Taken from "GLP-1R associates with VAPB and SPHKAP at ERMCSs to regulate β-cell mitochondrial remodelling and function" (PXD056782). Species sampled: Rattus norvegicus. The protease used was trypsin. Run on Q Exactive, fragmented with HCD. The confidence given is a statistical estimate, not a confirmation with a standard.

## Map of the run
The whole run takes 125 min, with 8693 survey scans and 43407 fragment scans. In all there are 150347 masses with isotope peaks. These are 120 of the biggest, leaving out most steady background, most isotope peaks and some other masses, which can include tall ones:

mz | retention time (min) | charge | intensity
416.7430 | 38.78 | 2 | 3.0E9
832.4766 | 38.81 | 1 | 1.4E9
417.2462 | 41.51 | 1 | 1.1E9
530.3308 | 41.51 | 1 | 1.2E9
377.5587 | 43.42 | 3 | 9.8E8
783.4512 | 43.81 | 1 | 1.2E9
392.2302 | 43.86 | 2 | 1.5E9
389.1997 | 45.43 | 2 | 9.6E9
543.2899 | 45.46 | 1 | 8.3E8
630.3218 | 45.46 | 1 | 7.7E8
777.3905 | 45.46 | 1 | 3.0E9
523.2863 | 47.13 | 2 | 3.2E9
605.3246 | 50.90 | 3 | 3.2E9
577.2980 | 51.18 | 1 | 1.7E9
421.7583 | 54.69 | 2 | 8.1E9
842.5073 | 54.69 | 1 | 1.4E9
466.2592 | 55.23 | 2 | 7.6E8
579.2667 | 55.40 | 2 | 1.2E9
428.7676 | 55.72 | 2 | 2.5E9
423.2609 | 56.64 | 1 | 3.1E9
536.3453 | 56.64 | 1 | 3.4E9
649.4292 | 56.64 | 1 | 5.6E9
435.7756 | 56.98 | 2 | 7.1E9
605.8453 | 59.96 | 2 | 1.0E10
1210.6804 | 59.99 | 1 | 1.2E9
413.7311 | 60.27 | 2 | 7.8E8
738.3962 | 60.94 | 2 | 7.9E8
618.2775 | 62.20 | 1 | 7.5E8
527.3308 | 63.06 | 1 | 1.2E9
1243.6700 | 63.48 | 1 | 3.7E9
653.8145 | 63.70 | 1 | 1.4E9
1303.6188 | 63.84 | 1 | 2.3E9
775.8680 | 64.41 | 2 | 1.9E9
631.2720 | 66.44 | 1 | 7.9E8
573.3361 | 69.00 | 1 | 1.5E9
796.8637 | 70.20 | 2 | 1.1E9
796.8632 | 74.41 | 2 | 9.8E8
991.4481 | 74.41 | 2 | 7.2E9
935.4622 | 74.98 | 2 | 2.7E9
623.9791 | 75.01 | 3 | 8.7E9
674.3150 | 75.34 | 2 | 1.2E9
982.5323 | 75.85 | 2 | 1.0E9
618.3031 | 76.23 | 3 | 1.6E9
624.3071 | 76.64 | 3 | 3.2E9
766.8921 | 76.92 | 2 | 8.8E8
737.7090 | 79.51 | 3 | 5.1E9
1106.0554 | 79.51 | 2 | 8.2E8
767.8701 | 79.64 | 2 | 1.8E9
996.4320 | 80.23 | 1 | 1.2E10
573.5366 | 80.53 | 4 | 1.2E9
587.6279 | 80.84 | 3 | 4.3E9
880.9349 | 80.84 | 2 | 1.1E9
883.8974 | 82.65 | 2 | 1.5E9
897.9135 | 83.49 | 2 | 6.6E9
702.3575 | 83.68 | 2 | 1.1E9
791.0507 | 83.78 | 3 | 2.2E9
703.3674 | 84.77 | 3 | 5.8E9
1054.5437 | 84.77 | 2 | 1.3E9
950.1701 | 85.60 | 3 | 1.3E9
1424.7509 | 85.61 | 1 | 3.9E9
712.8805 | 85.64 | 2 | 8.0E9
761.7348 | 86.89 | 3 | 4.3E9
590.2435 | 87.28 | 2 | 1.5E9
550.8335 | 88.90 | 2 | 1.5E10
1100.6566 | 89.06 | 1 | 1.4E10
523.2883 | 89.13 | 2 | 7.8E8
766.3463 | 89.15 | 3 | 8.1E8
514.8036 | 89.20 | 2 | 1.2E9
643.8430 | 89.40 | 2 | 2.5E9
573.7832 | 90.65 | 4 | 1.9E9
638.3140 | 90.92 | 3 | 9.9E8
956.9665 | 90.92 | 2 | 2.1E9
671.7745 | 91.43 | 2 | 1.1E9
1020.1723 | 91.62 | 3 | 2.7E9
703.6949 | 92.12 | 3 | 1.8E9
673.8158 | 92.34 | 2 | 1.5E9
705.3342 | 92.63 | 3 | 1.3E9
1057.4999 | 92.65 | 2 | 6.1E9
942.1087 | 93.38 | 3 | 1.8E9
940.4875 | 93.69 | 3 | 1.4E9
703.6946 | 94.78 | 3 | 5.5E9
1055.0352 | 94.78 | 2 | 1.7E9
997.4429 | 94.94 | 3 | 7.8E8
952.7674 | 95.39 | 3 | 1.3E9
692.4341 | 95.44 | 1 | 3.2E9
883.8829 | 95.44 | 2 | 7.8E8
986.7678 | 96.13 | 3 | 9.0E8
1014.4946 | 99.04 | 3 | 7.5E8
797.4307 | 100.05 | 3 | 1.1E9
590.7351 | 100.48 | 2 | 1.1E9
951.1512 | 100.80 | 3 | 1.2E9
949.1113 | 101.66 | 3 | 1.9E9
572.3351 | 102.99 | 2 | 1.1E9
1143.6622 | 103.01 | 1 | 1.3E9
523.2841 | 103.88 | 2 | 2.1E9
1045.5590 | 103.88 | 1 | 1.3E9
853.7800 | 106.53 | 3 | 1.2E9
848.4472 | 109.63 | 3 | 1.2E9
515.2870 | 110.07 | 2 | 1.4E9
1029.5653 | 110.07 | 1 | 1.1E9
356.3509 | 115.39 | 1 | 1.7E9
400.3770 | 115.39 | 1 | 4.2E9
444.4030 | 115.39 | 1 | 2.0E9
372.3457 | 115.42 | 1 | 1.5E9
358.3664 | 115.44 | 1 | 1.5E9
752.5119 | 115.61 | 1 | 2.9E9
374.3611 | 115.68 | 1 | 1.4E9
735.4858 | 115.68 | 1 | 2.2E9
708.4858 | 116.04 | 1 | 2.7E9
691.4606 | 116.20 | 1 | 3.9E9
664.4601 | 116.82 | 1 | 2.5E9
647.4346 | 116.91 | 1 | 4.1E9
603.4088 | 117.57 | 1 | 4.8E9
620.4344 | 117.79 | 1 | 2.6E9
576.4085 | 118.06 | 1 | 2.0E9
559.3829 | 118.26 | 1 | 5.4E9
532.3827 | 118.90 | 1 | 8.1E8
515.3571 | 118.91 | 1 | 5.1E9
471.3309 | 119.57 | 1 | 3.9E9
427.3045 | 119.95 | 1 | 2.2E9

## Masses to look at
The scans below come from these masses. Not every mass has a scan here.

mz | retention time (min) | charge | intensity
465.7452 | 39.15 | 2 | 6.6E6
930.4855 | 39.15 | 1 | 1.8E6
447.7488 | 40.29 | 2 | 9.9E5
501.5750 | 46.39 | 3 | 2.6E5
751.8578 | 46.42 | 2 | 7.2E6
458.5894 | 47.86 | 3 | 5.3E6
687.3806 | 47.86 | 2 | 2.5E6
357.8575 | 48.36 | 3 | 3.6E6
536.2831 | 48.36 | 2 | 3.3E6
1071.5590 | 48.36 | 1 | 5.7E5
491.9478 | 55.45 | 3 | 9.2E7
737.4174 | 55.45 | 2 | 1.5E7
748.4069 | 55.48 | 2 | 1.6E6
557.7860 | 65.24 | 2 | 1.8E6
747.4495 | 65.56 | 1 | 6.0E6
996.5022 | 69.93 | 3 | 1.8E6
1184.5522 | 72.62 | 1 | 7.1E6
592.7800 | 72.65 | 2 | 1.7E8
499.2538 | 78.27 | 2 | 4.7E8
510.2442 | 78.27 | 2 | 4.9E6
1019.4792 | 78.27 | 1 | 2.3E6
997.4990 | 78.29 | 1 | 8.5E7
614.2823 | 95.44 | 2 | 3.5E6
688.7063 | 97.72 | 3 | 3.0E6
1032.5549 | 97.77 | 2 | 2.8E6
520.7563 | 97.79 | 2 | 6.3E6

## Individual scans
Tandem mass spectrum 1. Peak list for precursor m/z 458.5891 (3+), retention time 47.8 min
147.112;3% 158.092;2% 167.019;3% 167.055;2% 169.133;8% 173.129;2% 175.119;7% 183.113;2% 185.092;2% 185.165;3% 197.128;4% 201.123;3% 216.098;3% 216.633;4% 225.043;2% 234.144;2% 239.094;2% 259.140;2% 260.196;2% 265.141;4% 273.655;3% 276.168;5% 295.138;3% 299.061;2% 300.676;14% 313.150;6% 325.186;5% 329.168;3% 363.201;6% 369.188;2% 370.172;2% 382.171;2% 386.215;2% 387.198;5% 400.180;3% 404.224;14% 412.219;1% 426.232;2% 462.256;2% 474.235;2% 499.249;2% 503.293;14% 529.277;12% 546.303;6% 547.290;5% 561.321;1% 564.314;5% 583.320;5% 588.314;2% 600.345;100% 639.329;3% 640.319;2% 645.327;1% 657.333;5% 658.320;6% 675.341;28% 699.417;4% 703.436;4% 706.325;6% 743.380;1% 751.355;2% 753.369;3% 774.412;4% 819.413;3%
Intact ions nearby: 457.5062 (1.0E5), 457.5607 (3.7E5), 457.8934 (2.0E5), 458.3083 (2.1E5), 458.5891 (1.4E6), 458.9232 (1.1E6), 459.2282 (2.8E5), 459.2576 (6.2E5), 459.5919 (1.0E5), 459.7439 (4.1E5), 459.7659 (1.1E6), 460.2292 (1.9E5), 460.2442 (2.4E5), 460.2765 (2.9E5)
Candidates:
1. KFSPSQVPVQTR (near certain, 99%)
Identified fragments:
600.345	y5
675.341	b6
503.293	y4
404.224	y3
300.676	y5^2+
529.277	b5-18
169.133	internal VP-28
175.119	y1
313.150	internal PSQ
363.201	b3
658.320	b6-17
547.290	b5
657.333	b6-18
583.320	y5-17
387.198	y3-17
325.186	internal QVP
276.168	b2
197.128	internal VP
265.141	b5-18^2+
699.417	y6
774.412	b7
216.098	internal SQ
400.180	internal SPSQ
295.138	internal PSQ-18
329.168	b6-18^2+
185.092	internal SP
158.092	y1-17
259.140	b2-17
426.232	internal PVQT
386.215	y3-18
412.219	internal PSQV

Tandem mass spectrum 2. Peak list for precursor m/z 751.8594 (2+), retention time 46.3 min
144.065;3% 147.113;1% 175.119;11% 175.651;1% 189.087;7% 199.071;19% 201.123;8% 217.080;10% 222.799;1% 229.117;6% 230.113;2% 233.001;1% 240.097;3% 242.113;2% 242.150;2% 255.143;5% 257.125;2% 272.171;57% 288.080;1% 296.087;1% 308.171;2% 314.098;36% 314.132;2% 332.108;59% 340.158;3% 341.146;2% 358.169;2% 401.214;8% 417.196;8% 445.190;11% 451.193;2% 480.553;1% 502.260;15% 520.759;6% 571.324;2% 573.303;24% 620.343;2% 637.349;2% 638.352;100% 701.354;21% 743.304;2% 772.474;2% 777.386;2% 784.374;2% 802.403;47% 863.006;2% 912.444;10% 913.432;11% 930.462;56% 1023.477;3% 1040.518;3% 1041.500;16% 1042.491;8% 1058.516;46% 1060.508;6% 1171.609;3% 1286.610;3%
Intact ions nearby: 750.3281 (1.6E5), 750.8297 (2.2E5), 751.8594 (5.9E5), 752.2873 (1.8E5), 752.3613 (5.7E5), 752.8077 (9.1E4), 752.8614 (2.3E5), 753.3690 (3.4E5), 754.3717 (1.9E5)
Candidates:
1. DTDLQQTQATEPR (near certain, 99%)
Identified fragments:
332.108	b3
272.171	y2
930.462	y8
802.403	y7
1058.516	y9
314.098	b3-18
573.303	y5
701.354	y6
199.071	b2-18
1041.500	y9-17
502.260	y4
445.190	b4
913.432	y8-17
175.119	y1
217.080	b2
912.444	y8-18
201.123	internal DL-28
401.214	y3
417.196	a4
189.087	a2
229.117	internal DL
520.759	y9-18^2+
255.143	y2-17
1171.609	y10
1040.518	y9-18
1286.610	y11
340.158	internal QQT-18
230.113	internal QT
242.150	internal LQ
257.125	internal QQ
358.169	internal QQT

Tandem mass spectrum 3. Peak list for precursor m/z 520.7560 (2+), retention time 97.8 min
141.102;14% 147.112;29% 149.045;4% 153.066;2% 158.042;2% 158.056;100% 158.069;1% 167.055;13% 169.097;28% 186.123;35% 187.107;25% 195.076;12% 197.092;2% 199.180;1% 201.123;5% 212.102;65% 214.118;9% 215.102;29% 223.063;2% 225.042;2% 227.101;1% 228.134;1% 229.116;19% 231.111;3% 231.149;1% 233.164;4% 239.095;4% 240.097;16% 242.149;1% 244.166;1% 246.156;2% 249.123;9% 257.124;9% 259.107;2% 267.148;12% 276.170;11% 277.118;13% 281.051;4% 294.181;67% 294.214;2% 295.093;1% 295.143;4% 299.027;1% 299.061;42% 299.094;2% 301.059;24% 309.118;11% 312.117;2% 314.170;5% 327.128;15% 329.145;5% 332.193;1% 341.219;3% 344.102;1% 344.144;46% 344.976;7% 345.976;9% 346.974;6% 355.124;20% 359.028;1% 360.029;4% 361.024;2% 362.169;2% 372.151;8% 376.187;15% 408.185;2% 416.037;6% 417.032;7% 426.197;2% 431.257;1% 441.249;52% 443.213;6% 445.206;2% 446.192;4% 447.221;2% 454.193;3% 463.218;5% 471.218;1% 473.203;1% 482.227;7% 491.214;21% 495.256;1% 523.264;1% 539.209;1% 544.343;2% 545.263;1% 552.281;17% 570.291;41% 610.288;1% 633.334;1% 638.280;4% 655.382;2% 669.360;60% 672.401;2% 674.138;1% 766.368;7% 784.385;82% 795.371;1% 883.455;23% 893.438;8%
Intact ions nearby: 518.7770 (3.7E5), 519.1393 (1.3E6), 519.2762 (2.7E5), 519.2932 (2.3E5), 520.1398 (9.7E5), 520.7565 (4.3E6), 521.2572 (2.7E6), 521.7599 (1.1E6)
Candidates:
1. [+43.0058]-NVDVEFFK (likely, 80%)
2. something unlisted (long shot, 20%)
Identified fragments:
158.056	b1
784.385	y6
294.181	y2
669.360	y5
441.249	y3
344.144	internal DVE
570.291	y4
147.112	y1
215.102	internal VD
187.107	internal VD-28
883.455	y7
491.214	internal DVEF
355.124	b3-17
229.116	internal VE
552.281	y4-18
240.097	b2-17
376.187	internal VEF
277.118	internal EF
267.148	internal FF-28
276.170	y2-18
249.123	internal EF-28
257.124	b2
372.151	b3
766.368	y6-18
443.213	internal VDVE
201.123	internal VE-28
314.170	internal VDV
295.143	internal FF
454.193	b4-17
259.107	internal EF-18
471.218	b4

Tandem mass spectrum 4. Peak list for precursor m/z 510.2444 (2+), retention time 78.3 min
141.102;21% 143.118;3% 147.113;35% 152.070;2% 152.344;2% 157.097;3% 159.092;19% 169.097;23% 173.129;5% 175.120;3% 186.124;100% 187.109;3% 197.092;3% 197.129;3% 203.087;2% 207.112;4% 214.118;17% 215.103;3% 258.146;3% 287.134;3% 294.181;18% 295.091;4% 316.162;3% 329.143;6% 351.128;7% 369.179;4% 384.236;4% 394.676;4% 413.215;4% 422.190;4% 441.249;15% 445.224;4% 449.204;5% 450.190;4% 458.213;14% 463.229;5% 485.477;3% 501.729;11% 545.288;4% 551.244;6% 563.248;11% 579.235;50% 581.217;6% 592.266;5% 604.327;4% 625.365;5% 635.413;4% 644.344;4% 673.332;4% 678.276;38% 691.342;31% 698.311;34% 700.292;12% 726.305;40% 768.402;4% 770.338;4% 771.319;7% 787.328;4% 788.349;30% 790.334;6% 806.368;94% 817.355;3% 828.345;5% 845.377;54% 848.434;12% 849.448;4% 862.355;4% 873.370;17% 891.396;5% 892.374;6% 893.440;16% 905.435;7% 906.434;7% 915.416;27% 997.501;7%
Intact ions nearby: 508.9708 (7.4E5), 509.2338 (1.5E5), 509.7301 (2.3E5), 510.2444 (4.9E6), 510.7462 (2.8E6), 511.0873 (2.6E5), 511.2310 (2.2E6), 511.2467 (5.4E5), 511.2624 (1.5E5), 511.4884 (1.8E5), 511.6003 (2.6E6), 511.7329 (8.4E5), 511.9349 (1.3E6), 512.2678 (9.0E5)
Candidates:
1. NVDVEFFK plus a sodium ion in place of a proton (+21.982 Da), site not determined (very likely, 90%)
Identified fragments:
186.124	a2
806.368	y6
845.377	a7
579.235	b5
726.305	b6
147.113	y1
698.311	a6
691.342	y5
294.181	y2
873.370	b7
214.118	b2
441.249	y3
501.729	parent-17^2+
906.434	y7 iso1
905.435	y7
329.143	b3
551.244	a5
673.332	y5-18
187.109	internal VD-28
215.103	internal VD
197.092	b2-17

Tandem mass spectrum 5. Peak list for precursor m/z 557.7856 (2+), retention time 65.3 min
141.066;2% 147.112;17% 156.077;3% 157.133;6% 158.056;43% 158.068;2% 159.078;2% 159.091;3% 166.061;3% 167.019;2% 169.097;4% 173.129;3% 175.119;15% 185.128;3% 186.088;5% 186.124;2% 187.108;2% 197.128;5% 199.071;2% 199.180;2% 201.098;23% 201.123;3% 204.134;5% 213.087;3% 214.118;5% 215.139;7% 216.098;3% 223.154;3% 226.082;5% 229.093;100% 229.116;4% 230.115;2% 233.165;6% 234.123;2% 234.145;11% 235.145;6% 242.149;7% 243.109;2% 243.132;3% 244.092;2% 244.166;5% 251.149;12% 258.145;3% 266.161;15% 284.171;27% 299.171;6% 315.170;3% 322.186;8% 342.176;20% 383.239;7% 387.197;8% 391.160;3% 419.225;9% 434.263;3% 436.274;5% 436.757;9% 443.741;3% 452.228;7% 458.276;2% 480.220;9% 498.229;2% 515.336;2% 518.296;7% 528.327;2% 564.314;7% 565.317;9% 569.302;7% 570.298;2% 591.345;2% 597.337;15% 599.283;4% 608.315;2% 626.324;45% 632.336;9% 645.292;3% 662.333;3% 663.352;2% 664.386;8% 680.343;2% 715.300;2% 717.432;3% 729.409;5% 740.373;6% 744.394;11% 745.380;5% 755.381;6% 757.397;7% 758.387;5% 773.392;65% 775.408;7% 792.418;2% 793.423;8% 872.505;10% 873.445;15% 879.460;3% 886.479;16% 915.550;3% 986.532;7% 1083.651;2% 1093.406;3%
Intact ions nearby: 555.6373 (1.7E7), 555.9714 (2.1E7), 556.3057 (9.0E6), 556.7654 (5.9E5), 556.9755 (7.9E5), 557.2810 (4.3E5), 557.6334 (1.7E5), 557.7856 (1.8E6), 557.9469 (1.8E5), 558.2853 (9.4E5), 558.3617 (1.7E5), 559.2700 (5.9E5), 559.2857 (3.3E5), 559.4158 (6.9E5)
Candidates:
1. [+43.0058]-GGALFGGEVHK (very likely, 90%)
Identified fragments:
229.093	b3
773.392	y7
626.324	y6
158.056	b2
284.171	y2
201.098	a3
342.176	b4
147.112	y1
886.479	y8
266.161	y2-18
387.197	y7^2+
242.149	internal GAL
569.302	y5
383.239	y3
755.381	y7-18
157.133	internal AL-28
226.082	internal GGE-18
229.116	internal EV
391.160	internal FGGE
201.123	internal EV-28
185.128	internal AL
443.741	y8^2+
244.092	internal GGE
608.315	y6-18

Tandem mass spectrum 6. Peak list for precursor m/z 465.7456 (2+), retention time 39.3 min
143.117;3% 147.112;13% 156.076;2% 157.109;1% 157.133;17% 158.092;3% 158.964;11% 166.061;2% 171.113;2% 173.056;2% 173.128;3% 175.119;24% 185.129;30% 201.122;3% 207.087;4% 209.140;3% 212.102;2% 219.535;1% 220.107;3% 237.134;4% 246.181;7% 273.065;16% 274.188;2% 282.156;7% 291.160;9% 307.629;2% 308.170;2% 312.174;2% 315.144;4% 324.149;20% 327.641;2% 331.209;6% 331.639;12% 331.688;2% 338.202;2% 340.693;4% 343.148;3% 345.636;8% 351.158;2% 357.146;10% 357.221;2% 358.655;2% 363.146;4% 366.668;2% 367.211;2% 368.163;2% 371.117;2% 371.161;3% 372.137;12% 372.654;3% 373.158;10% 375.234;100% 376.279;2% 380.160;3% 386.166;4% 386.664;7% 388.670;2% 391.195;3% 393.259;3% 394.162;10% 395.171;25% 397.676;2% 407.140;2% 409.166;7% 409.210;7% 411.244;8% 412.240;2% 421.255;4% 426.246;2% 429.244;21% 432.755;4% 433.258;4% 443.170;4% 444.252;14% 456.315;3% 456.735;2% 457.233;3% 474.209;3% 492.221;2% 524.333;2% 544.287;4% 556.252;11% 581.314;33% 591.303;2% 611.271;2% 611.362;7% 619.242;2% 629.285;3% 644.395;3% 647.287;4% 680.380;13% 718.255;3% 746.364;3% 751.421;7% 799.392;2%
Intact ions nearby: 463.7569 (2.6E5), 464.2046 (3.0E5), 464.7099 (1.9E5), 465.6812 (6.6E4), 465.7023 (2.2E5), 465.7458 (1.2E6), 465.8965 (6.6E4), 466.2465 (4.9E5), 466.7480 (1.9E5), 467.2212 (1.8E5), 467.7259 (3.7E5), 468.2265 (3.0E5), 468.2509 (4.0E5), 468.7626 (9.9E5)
Candidates:
1. IAVHC[+31.9898]TVR (very likely, 90%)
Identified fragments:
375.234	y3
185.129	b2
175.119	y1
324.149	y5^2+
157.133	a2
556.252	b5
409.210	y7^2+
443.170	internal AVHC[+31.9898]
315.144	y5-18^2+
421.255	b4
647.287	y5
393.259	a4
629.285	y5-18
746.364	y6
158.092	y1-17
457.233	parent-17^2+
308.170	internal AVH
274.188	y2
799.392	y7-18
492.221	y4-18
456.735	parent-18^2+
357.221	y3-18
157.109	y1-18

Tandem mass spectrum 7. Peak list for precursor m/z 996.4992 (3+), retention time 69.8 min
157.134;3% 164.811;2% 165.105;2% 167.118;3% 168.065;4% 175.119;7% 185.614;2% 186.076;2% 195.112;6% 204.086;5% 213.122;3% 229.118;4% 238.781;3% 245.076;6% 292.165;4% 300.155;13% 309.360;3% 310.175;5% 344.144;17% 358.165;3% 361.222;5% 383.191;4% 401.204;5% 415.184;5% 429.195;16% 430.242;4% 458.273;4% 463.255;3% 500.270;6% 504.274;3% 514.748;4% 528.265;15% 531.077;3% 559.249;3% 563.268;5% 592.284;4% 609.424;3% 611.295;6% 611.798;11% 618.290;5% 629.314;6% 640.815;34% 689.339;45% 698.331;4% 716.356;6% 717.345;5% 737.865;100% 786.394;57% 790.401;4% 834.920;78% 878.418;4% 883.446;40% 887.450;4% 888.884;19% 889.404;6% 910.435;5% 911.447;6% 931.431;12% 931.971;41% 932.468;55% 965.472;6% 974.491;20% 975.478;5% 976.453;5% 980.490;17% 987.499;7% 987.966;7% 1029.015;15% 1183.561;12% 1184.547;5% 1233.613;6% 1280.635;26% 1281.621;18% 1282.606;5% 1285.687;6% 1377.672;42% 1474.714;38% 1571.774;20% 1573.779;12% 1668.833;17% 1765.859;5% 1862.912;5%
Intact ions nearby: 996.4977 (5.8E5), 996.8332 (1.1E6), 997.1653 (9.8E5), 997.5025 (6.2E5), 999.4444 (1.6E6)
Candidates:
1. ALDEVTSSQPPPPPPPPPPAQEAQESAPR (near certain, 99%)
Identified fragments:
737.865	y14^2+
834.920	y16^2+
786.394	y15^2+
932.468	y18^2+ iso1
689.339	y13^2+
1377.672	y13
931.971	y18^2+
883.446	y17^2+
1474.714	y14
640.815	y12^2+
1280.635	y12
1571.774	y15
1668.833	y16
344.144	internal DEV
980.490	y19^2+
429.195	b4
1029.015	y20^2+
528.265	b5
300.155	b3
1183.561	y11
931.431	b9
175.119	y1
245.076	internal DE
500.270	a5
629.314	b6
611.295	b6-18
716.356	b7
195.112	internal PP
401.204	a4
1862.912	y18
1765.859	y17
698.331	b7-18
229.118	internal LD
292.165	internal PPP
430.242	y4
592.284	y11^2+
167.118	b2-18
157.134	a2

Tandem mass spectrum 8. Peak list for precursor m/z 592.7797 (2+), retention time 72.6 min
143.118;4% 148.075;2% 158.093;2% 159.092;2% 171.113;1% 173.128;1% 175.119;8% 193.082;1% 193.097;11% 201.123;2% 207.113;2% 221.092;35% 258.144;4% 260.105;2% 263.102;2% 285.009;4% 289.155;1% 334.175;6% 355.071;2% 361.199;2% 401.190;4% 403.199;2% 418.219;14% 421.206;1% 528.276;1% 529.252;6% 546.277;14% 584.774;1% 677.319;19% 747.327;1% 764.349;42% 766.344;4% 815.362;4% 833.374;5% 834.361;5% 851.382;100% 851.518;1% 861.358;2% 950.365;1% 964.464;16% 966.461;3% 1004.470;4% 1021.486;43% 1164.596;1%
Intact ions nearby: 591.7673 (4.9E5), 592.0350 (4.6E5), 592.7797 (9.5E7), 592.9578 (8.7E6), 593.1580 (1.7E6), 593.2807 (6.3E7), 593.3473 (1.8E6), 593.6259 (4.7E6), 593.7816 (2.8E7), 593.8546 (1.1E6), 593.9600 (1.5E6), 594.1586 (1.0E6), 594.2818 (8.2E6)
Candidates:
1. YGLSSMQGWR (near certain, 99%)
Identified fragments:
851.382	y7
1021.486	y9
764.349	y6
221.092	b2
677.319	y5
964.464	y8
546.277	y4
418.219	y3
193.097	a2
175.119	y1
529.252	y4-17
334.175	b3
834.361	y7-17
833.374	y7-18
401.190	y3-17
143.118	internal GL-28
258.144	internal GLS
201.123	internal LS
361.199	y2
159.092	Imm-W
403.199	b4-18
158.093	y1-17
260.105	internal MQ
173.128	internal LS-28
421.206	b4
747.327	y6-17
171.113	internal GL

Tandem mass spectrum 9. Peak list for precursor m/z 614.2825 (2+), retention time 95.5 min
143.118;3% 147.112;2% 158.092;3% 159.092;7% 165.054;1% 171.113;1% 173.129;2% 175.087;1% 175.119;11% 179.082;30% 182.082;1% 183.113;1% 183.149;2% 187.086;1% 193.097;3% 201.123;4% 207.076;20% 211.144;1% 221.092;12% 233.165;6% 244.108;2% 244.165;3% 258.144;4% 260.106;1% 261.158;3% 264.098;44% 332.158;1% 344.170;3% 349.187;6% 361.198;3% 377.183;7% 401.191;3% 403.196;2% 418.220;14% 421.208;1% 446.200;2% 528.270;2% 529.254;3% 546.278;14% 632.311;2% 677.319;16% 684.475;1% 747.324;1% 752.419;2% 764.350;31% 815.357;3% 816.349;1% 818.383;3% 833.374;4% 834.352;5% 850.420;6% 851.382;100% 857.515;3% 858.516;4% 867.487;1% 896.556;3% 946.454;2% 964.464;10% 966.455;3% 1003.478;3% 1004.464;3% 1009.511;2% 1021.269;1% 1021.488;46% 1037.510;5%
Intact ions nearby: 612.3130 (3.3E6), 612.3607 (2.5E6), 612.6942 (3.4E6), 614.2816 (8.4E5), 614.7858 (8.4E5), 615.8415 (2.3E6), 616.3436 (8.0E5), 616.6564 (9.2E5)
Compared with scan 8, this peptide measures about 43.01 Da heavier. The peaks in common include scan 8's y2, y3, y4, y5, y6, y7, y8 and y9. Shifted by that mass: scan 8's b2 to 264.098, b3 to 377.183.
Candidates:
1. [+43.0058]-YGLSSMQGWR (very likely, 85%)
2. something unlisted (long shot, 15%)
Identified fragments:
851.382	y7
1021.488	y9
264.098	b2
764.350	y6
179.082	a1
207.076	b1
677.319	y5
546.278	y4
418.220	y3
175.119	y1
964.464	y8
159.092	Imm-W
377.183	b3
349.187	a3
834.352	y7-17
201.123	internal LS
833.374	y7-18
258.144	internal GLS
529.254	y4-17
143.118	internal GL-28
1004.464	y9-17
361.198	y2
1003.478	y9-18
401.191	y3-17
344.170	y2-17
158.092	y1-17
446.200	b4-18
244.108	internal GW
173.129	internal LS-28
528.270	y4-18
946.454	y8-18
747.324	y6-17
260.106	internal MQ
171.113	internal GL
183.113	internal LS-18

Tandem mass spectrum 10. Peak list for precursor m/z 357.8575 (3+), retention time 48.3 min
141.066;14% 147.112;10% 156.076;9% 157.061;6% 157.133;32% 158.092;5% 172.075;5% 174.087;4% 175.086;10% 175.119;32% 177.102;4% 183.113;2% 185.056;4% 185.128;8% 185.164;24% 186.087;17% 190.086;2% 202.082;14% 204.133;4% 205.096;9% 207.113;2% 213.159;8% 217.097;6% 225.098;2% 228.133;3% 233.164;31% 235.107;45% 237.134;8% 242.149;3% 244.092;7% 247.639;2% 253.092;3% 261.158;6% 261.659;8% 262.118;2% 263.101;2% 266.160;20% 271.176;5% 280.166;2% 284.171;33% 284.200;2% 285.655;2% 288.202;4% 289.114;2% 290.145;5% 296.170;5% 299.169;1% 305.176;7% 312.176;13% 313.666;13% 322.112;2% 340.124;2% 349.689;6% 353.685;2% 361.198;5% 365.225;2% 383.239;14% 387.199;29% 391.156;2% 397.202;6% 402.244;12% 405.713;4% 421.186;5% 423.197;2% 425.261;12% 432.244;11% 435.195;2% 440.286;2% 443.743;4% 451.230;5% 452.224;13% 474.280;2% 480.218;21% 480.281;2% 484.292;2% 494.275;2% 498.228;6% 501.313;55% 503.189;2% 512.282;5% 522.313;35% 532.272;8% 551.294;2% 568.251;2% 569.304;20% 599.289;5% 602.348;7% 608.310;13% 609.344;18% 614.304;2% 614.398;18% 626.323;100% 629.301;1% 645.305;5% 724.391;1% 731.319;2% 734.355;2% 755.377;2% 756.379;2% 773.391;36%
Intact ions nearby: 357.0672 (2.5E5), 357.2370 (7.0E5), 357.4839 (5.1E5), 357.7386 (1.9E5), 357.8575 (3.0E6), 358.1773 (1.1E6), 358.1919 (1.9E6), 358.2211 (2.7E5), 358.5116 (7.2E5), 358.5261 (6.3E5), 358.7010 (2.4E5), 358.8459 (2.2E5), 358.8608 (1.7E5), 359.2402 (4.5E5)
Compared with scan 5, the neutral mass is about 43.01 Da lighter. Shared peaks include that scan's y1, y2, y3, y5, y6, y7, y7^2+ and y8^2+. Shifted by that mass: that scan's b3 to 186.087, b4 to 299.169.
Candidates:
1. GGALFGGEVHK (near certain, 99%)
Identified fragments:
626.323	y6
773.391	y7
284.171	y2
387.199	y7^2+
266.160	y2-18
569.304	y5
186.087	b3
383.239	y3
608.310	y6-18
313.666	y6^2+
147.112	y1
244.092	internal GGE
512.282	y4
271.176	a4
158.092	a3
443.743	y8^2+
242.149	internal GAL
423.197	internal GEVH
551.294	y5-18
494.275	y4-18
262.118	internal FGG
247.639	y4-18^2+
755.377	y7-18
299.169	b4

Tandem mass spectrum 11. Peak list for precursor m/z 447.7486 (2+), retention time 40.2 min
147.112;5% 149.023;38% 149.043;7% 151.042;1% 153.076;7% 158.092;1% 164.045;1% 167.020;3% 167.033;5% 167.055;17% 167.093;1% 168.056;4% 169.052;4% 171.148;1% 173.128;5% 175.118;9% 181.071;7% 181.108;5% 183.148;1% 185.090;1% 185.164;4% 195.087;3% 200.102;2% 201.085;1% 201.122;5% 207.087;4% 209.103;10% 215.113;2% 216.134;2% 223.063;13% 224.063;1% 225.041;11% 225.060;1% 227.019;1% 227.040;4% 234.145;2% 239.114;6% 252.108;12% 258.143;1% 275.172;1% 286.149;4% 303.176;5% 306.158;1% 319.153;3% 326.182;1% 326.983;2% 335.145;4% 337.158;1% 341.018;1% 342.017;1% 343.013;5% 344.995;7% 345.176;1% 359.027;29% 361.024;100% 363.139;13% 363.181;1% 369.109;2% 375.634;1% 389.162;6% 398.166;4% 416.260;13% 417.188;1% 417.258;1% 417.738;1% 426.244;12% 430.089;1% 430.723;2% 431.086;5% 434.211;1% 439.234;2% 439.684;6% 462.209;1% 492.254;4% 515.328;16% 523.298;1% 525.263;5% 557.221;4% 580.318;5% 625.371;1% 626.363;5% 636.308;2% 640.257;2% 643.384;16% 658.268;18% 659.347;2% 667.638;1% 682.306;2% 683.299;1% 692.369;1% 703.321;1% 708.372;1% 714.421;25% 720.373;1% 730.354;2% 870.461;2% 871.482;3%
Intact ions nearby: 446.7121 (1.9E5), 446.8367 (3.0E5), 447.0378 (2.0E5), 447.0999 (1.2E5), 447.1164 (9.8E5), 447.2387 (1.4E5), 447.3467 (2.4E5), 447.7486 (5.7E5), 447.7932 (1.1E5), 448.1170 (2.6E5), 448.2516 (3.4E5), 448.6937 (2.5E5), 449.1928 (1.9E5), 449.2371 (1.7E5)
Candidates:
1. [+43.0058]-HAQVIAGR (very likely, 90%)
Identified fragments:
714.421	y7
515.328	y5
643.384	y6
363.139	b3-17
416.260	y4
252.108	b2
175.118	y1
181.071	b1
153.076	a1
626.363	y6-17
303.176	y3
286.149	y3-17
439.234	parent-17^2+
215.113	y2-17
462.209	b4-17
158.092	y1-17
720.373	b7

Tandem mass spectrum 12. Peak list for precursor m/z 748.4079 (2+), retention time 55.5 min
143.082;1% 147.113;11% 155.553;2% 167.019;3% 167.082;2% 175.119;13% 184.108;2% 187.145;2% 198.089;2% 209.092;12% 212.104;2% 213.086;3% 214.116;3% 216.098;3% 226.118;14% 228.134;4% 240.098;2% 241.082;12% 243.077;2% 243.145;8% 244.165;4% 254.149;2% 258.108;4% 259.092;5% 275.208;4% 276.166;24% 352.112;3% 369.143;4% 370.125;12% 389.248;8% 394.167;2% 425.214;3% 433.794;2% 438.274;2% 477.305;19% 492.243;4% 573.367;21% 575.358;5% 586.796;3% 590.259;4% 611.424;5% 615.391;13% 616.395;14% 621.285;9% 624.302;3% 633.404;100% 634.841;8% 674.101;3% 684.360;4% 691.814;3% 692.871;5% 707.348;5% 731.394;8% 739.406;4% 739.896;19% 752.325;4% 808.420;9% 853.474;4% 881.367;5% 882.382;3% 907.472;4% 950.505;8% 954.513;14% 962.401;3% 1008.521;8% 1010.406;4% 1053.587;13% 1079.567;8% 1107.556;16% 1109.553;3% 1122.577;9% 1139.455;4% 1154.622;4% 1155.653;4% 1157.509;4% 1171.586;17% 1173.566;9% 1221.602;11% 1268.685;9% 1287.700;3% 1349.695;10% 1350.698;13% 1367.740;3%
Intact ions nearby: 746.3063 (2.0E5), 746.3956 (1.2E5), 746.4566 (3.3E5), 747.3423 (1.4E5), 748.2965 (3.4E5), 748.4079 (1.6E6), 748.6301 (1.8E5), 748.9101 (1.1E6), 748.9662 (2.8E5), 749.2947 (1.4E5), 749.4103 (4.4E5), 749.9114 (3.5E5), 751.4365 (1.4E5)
Candidates:
1. AGVNTVTTLVENKK with a sodium ion in place of a proton (+21.982 Da) (unlocalised) (very likely, 90%)
Identified fragments:
739.896	parent-17^2+
1107.556	b11
954.513	y8
1350.698	y12-17
1053.587	y9
1221.602	b12
147.113	y1
1349.695	b13
1268.685	y11
389.248	y3
1079.567	a11
634.841	y11^2+
739.406	parent-18^2+
1154.622	y10
228.134	b3
853.474	y7
275.208	y2
1367.740	y12
425.214	b5-18
394.167	internal E[+21.9819]NK

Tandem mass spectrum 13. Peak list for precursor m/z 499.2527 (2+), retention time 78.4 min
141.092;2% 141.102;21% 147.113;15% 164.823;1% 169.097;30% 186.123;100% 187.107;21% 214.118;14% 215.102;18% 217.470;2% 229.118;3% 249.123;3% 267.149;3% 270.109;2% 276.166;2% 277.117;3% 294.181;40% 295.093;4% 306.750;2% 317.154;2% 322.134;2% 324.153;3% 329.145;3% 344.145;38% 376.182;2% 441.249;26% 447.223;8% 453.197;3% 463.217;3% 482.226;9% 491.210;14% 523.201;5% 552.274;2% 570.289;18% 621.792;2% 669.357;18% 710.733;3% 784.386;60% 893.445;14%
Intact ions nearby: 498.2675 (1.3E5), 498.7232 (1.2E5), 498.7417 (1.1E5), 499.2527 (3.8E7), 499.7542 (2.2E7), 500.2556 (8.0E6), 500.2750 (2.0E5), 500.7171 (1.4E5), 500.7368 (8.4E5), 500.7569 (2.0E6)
Against scan 4, the neutral mass is about 21.98 Da lighter. Shared peaks include scan 4's b2, b3, y1, y2 and y3. Shifted by that mass: that scan's y5 to 669.357, y6 to 784.386.
Candidates:
1. NVDVEFFK (near certain, 99%)
Identified fragments:
186.123	a2
784.386	y6
294.181	y2
344.145	internal DVE
441.249	y3
187.107	internal VD-28
669.357	y5
570.289	y4
215.102	internal VD
147.113	y1
214.118	b2
491.210	internal DVEF
277.117	internal EF
249.123	internal EF-28
229.118	internal VE
329.145	b3

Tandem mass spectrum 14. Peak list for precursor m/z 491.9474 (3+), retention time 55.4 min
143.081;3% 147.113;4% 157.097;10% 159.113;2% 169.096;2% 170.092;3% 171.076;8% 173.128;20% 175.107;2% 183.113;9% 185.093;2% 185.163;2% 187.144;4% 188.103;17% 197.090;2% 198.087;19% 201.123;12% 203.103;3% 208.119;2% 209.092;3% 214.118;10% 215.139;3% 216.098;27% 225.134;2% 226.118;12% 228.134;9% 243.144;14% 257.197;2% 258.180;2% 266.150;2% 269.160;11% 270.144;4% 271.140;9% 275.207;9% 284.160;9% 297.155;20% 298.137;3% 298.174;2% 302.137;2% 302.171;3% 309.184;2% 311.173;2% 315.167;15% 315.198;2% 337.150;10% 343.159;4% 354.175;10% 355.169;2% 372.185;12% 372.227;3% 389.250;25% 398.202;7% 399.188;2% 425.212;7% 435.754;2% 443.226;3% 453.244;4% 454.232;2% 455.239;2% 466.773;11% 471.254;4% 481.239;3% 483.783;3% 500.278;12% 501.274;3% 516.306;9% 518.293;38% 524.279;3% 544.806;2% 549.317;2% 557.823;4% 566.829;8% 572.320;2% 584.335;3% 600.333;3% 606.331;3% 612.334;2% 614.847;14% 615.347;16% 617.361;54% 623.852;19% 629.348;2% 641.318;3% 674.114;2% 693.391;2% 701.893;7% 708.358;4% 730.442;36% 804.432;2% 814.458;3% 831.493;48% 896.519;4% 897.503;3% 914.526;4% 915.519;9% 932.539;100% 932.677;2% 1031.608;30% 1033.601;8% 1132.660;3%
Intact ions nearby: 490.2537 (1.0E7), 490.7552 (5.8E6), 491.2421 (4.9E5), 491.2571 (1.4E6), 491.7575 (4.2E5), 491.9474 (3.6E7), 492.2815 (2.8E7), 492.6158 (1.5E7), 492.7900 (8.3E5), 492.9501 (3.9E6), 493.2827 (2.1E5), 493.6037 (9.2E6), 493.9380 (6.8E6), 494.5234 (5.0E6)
Relative to scan 12, the neutral mass is about 21.98 Da lighter. Recurring here: scan 12's b3, y1, y2 and y3. Shifted by that mass, divided by the ion's charge: that scan's y7 to 831.493, y8 to 932.539, y9 to 1031.608, y10 to 1132.660, y11^2+ to 623.852.
Candidates:
1. AGVNTVTTLVENKK (near certain, 99%)
Identified fragments:
932.539	y8
617.361	y5
831.493	y7
518.293	y4
730.442	y6
1031.608	y9
216.098	internal NT
389.250	y3
173.128	internal TV-28
297.155	internal VNT-18
623.852	y11^2+
198.087	internal NT-18
188.103	internal NT-28
615.347	y11-18^2+ iso1
315.167	internal VNT
614.847	y11-18^2+
243.144	internal NK
201.123	internal TV
500.278	y4-18
372.185	internal ENK
466.773	y8^2+
214.118	internal VN
354.175	internal ENK-18
157.097	internal GV
183.113	internal TV-18
516.306	y9^2+
228.134	b3
271.140	internal GVN
275.207	y2
915.519	y8-17
284.160	internal TVT-18
566.829	y10^2+
425.212	b5-18
701.893	y13^2+
187.144	internal TL-28
147.113	y1
471.254	internal VENK
914.526	y8-18
343.159	internal VEN
557.823	y10-18^2+
1132.660	y10
814.458	y7-17
600.333	y5-17
302.171	internal TVT
372.227	y3-17
203.103	internal TT
215.139	internal TL
443.226	b5
524.279	b6-18
175.107	internal TT-28
693.391	y13-17^2+
257.197	y2-18
309.184	y5^2+
185.093	internal TT-18
258.180	y2-17

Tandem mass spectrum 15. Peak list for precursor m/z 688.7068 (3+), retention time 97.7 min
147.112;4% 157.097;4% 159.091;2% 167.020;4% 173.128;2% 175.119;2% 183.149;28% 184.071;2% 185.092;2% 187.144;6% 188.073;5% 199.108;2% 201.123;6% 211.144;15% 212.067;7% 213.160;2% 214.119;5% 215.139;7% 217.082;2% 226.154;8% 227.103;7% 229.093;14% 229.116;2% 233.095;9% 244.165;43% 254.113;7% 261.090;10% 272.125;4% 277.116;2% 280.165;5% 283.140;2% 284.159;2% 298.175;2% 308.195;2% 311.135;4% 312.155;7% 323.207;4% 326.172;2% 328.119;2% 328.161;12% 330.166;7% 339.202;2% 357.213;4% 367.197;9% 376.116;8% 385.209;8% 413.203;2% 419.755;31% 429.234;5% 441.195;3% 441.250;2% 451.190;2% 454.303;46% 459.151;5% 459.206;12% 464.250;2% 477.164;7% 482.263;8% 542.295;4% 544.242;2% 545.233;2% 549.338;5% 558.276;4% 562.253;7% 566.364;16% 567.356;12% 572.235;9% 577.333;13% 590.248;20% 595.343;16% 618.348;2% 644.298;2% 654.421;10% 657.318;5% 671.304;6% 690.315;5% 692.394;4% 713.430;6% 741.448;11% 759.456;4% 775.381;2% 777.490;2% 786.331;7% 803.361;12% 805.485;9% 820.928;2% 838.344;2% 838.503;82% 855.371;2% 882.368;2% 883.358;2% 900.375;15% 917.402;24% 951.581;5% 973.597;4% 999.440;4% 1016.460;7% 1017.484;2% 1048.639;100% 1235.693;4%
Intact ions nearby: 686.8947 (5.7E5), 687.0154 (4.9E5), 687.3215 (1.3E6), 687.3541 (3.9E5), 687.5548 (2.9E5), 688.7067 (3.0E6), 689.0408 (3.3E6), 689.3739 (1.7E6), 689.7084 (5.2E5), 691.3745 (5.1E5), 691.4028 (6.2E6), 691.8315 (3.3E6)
Candidates:
1. MEDTLVNNVPLPSSLPLPK (near certain, 99%)
Identified fragments:
1048.639	y10
838.503	y8
454.303	y4
244.165	y2
419.755	y8^2+
183.149	internal PL-28
917.402	b8
590.248	b5
595.343	internal PLPSSL
900.375	b8-17
211.144	internal PL
229.093	internal NN
328.161	internal VNN
803.361	b7
459.206	internal EDTL
741.448	y7
654.421	y6
261.090	b2
233.095	a2
572.235	b5-18
226.154	y2-18
376.116	b3
482.263	internal PLPSS
385.209	internal LPSS
477.164	b4
562.253	a5
330.166	internal DTL
312.155	internal DTL-18
786.331	b7-17
254.113	internal PSS-18
215.139	internal TL
671.304	b6-18
187.144	internal TL-28
201.123	internal SL
280.165	internal LPS-18
429.234	internal DTLV
214.119	internal VN
459.151	b4-18
951.581	y9
147.112	y1
272.125	internal PSS
157.097	internal PS-28
999.440	b9-17
217.082	internal DT
185.092	internal PS
298.175	internal LPS
173.128	internal SL-28
213.160	internal LV
308.195	internal PLP

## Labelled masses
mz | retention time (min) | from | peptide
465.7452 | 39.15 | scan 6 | IAVHC[+31.9898]TVR
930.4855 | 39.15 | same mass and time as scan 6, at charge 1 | IAVHC[+31.9898]TVR
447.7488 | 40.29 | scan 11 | [+43.0058]-HAQVIAGR
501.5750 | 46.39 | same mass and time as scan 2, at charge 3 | DTDLQQTQATEPR
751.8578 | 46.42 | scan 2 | DTDLQQTQATEPR
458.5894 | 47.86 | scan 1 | KFSPSQVPVQTR
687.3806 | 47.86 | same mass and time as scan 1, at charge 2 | KFSPSQVPVQTR
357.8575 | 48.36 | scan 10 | GGALFGGEVHK
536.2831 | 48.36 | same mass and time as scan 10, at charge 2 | GGALFGGEVHK
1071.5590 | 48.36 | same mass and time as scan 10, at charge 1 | GGALFGGEVHK
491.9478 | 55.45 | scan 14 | AGVNTVTTLVENKK
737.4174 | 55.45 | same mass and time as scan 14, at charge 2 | AGVNTVTTLVENKK
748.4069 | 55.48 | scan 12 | AGVNTVTTLVENKK + a sodium ion in place of a proton (+21.982 Da) (site open)
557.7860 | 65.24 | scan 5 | [+43.0058]-GGALFGGEVHK
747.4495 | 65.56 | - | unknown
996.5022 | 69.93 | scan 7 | ALDEVTSSQPPPPPPPPPPAQEAQESAPR
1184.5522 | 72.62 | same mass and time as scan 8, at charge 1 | YGLSSMQGWR
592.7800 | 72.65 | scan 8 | YGLSSMQGWR
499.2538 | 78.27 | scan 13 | NVDVEFFK
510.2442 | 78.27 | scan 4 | NVDVEFFK plus a sodium ion in place of a proton (+21.982 Da), site not determined
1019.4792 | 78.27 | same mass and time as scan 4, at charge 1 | NVDVEFFK plus a sodium ion in place of a proton (+21.982 Da), site not determined
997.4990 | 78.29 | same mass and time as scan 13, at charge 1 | NVDVEFFK
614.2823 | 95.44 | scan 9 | [+43.0058]-YGLSSMQGWR
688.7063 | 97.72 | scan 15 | MEDTLVNNVPLPSSLPLPK
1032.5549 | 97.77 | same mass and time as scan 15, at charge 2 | MEDTLVNNVPLPSSLPLPK
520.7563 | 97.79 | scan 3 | [+43.0058]-NVDVEFFK (uncertain)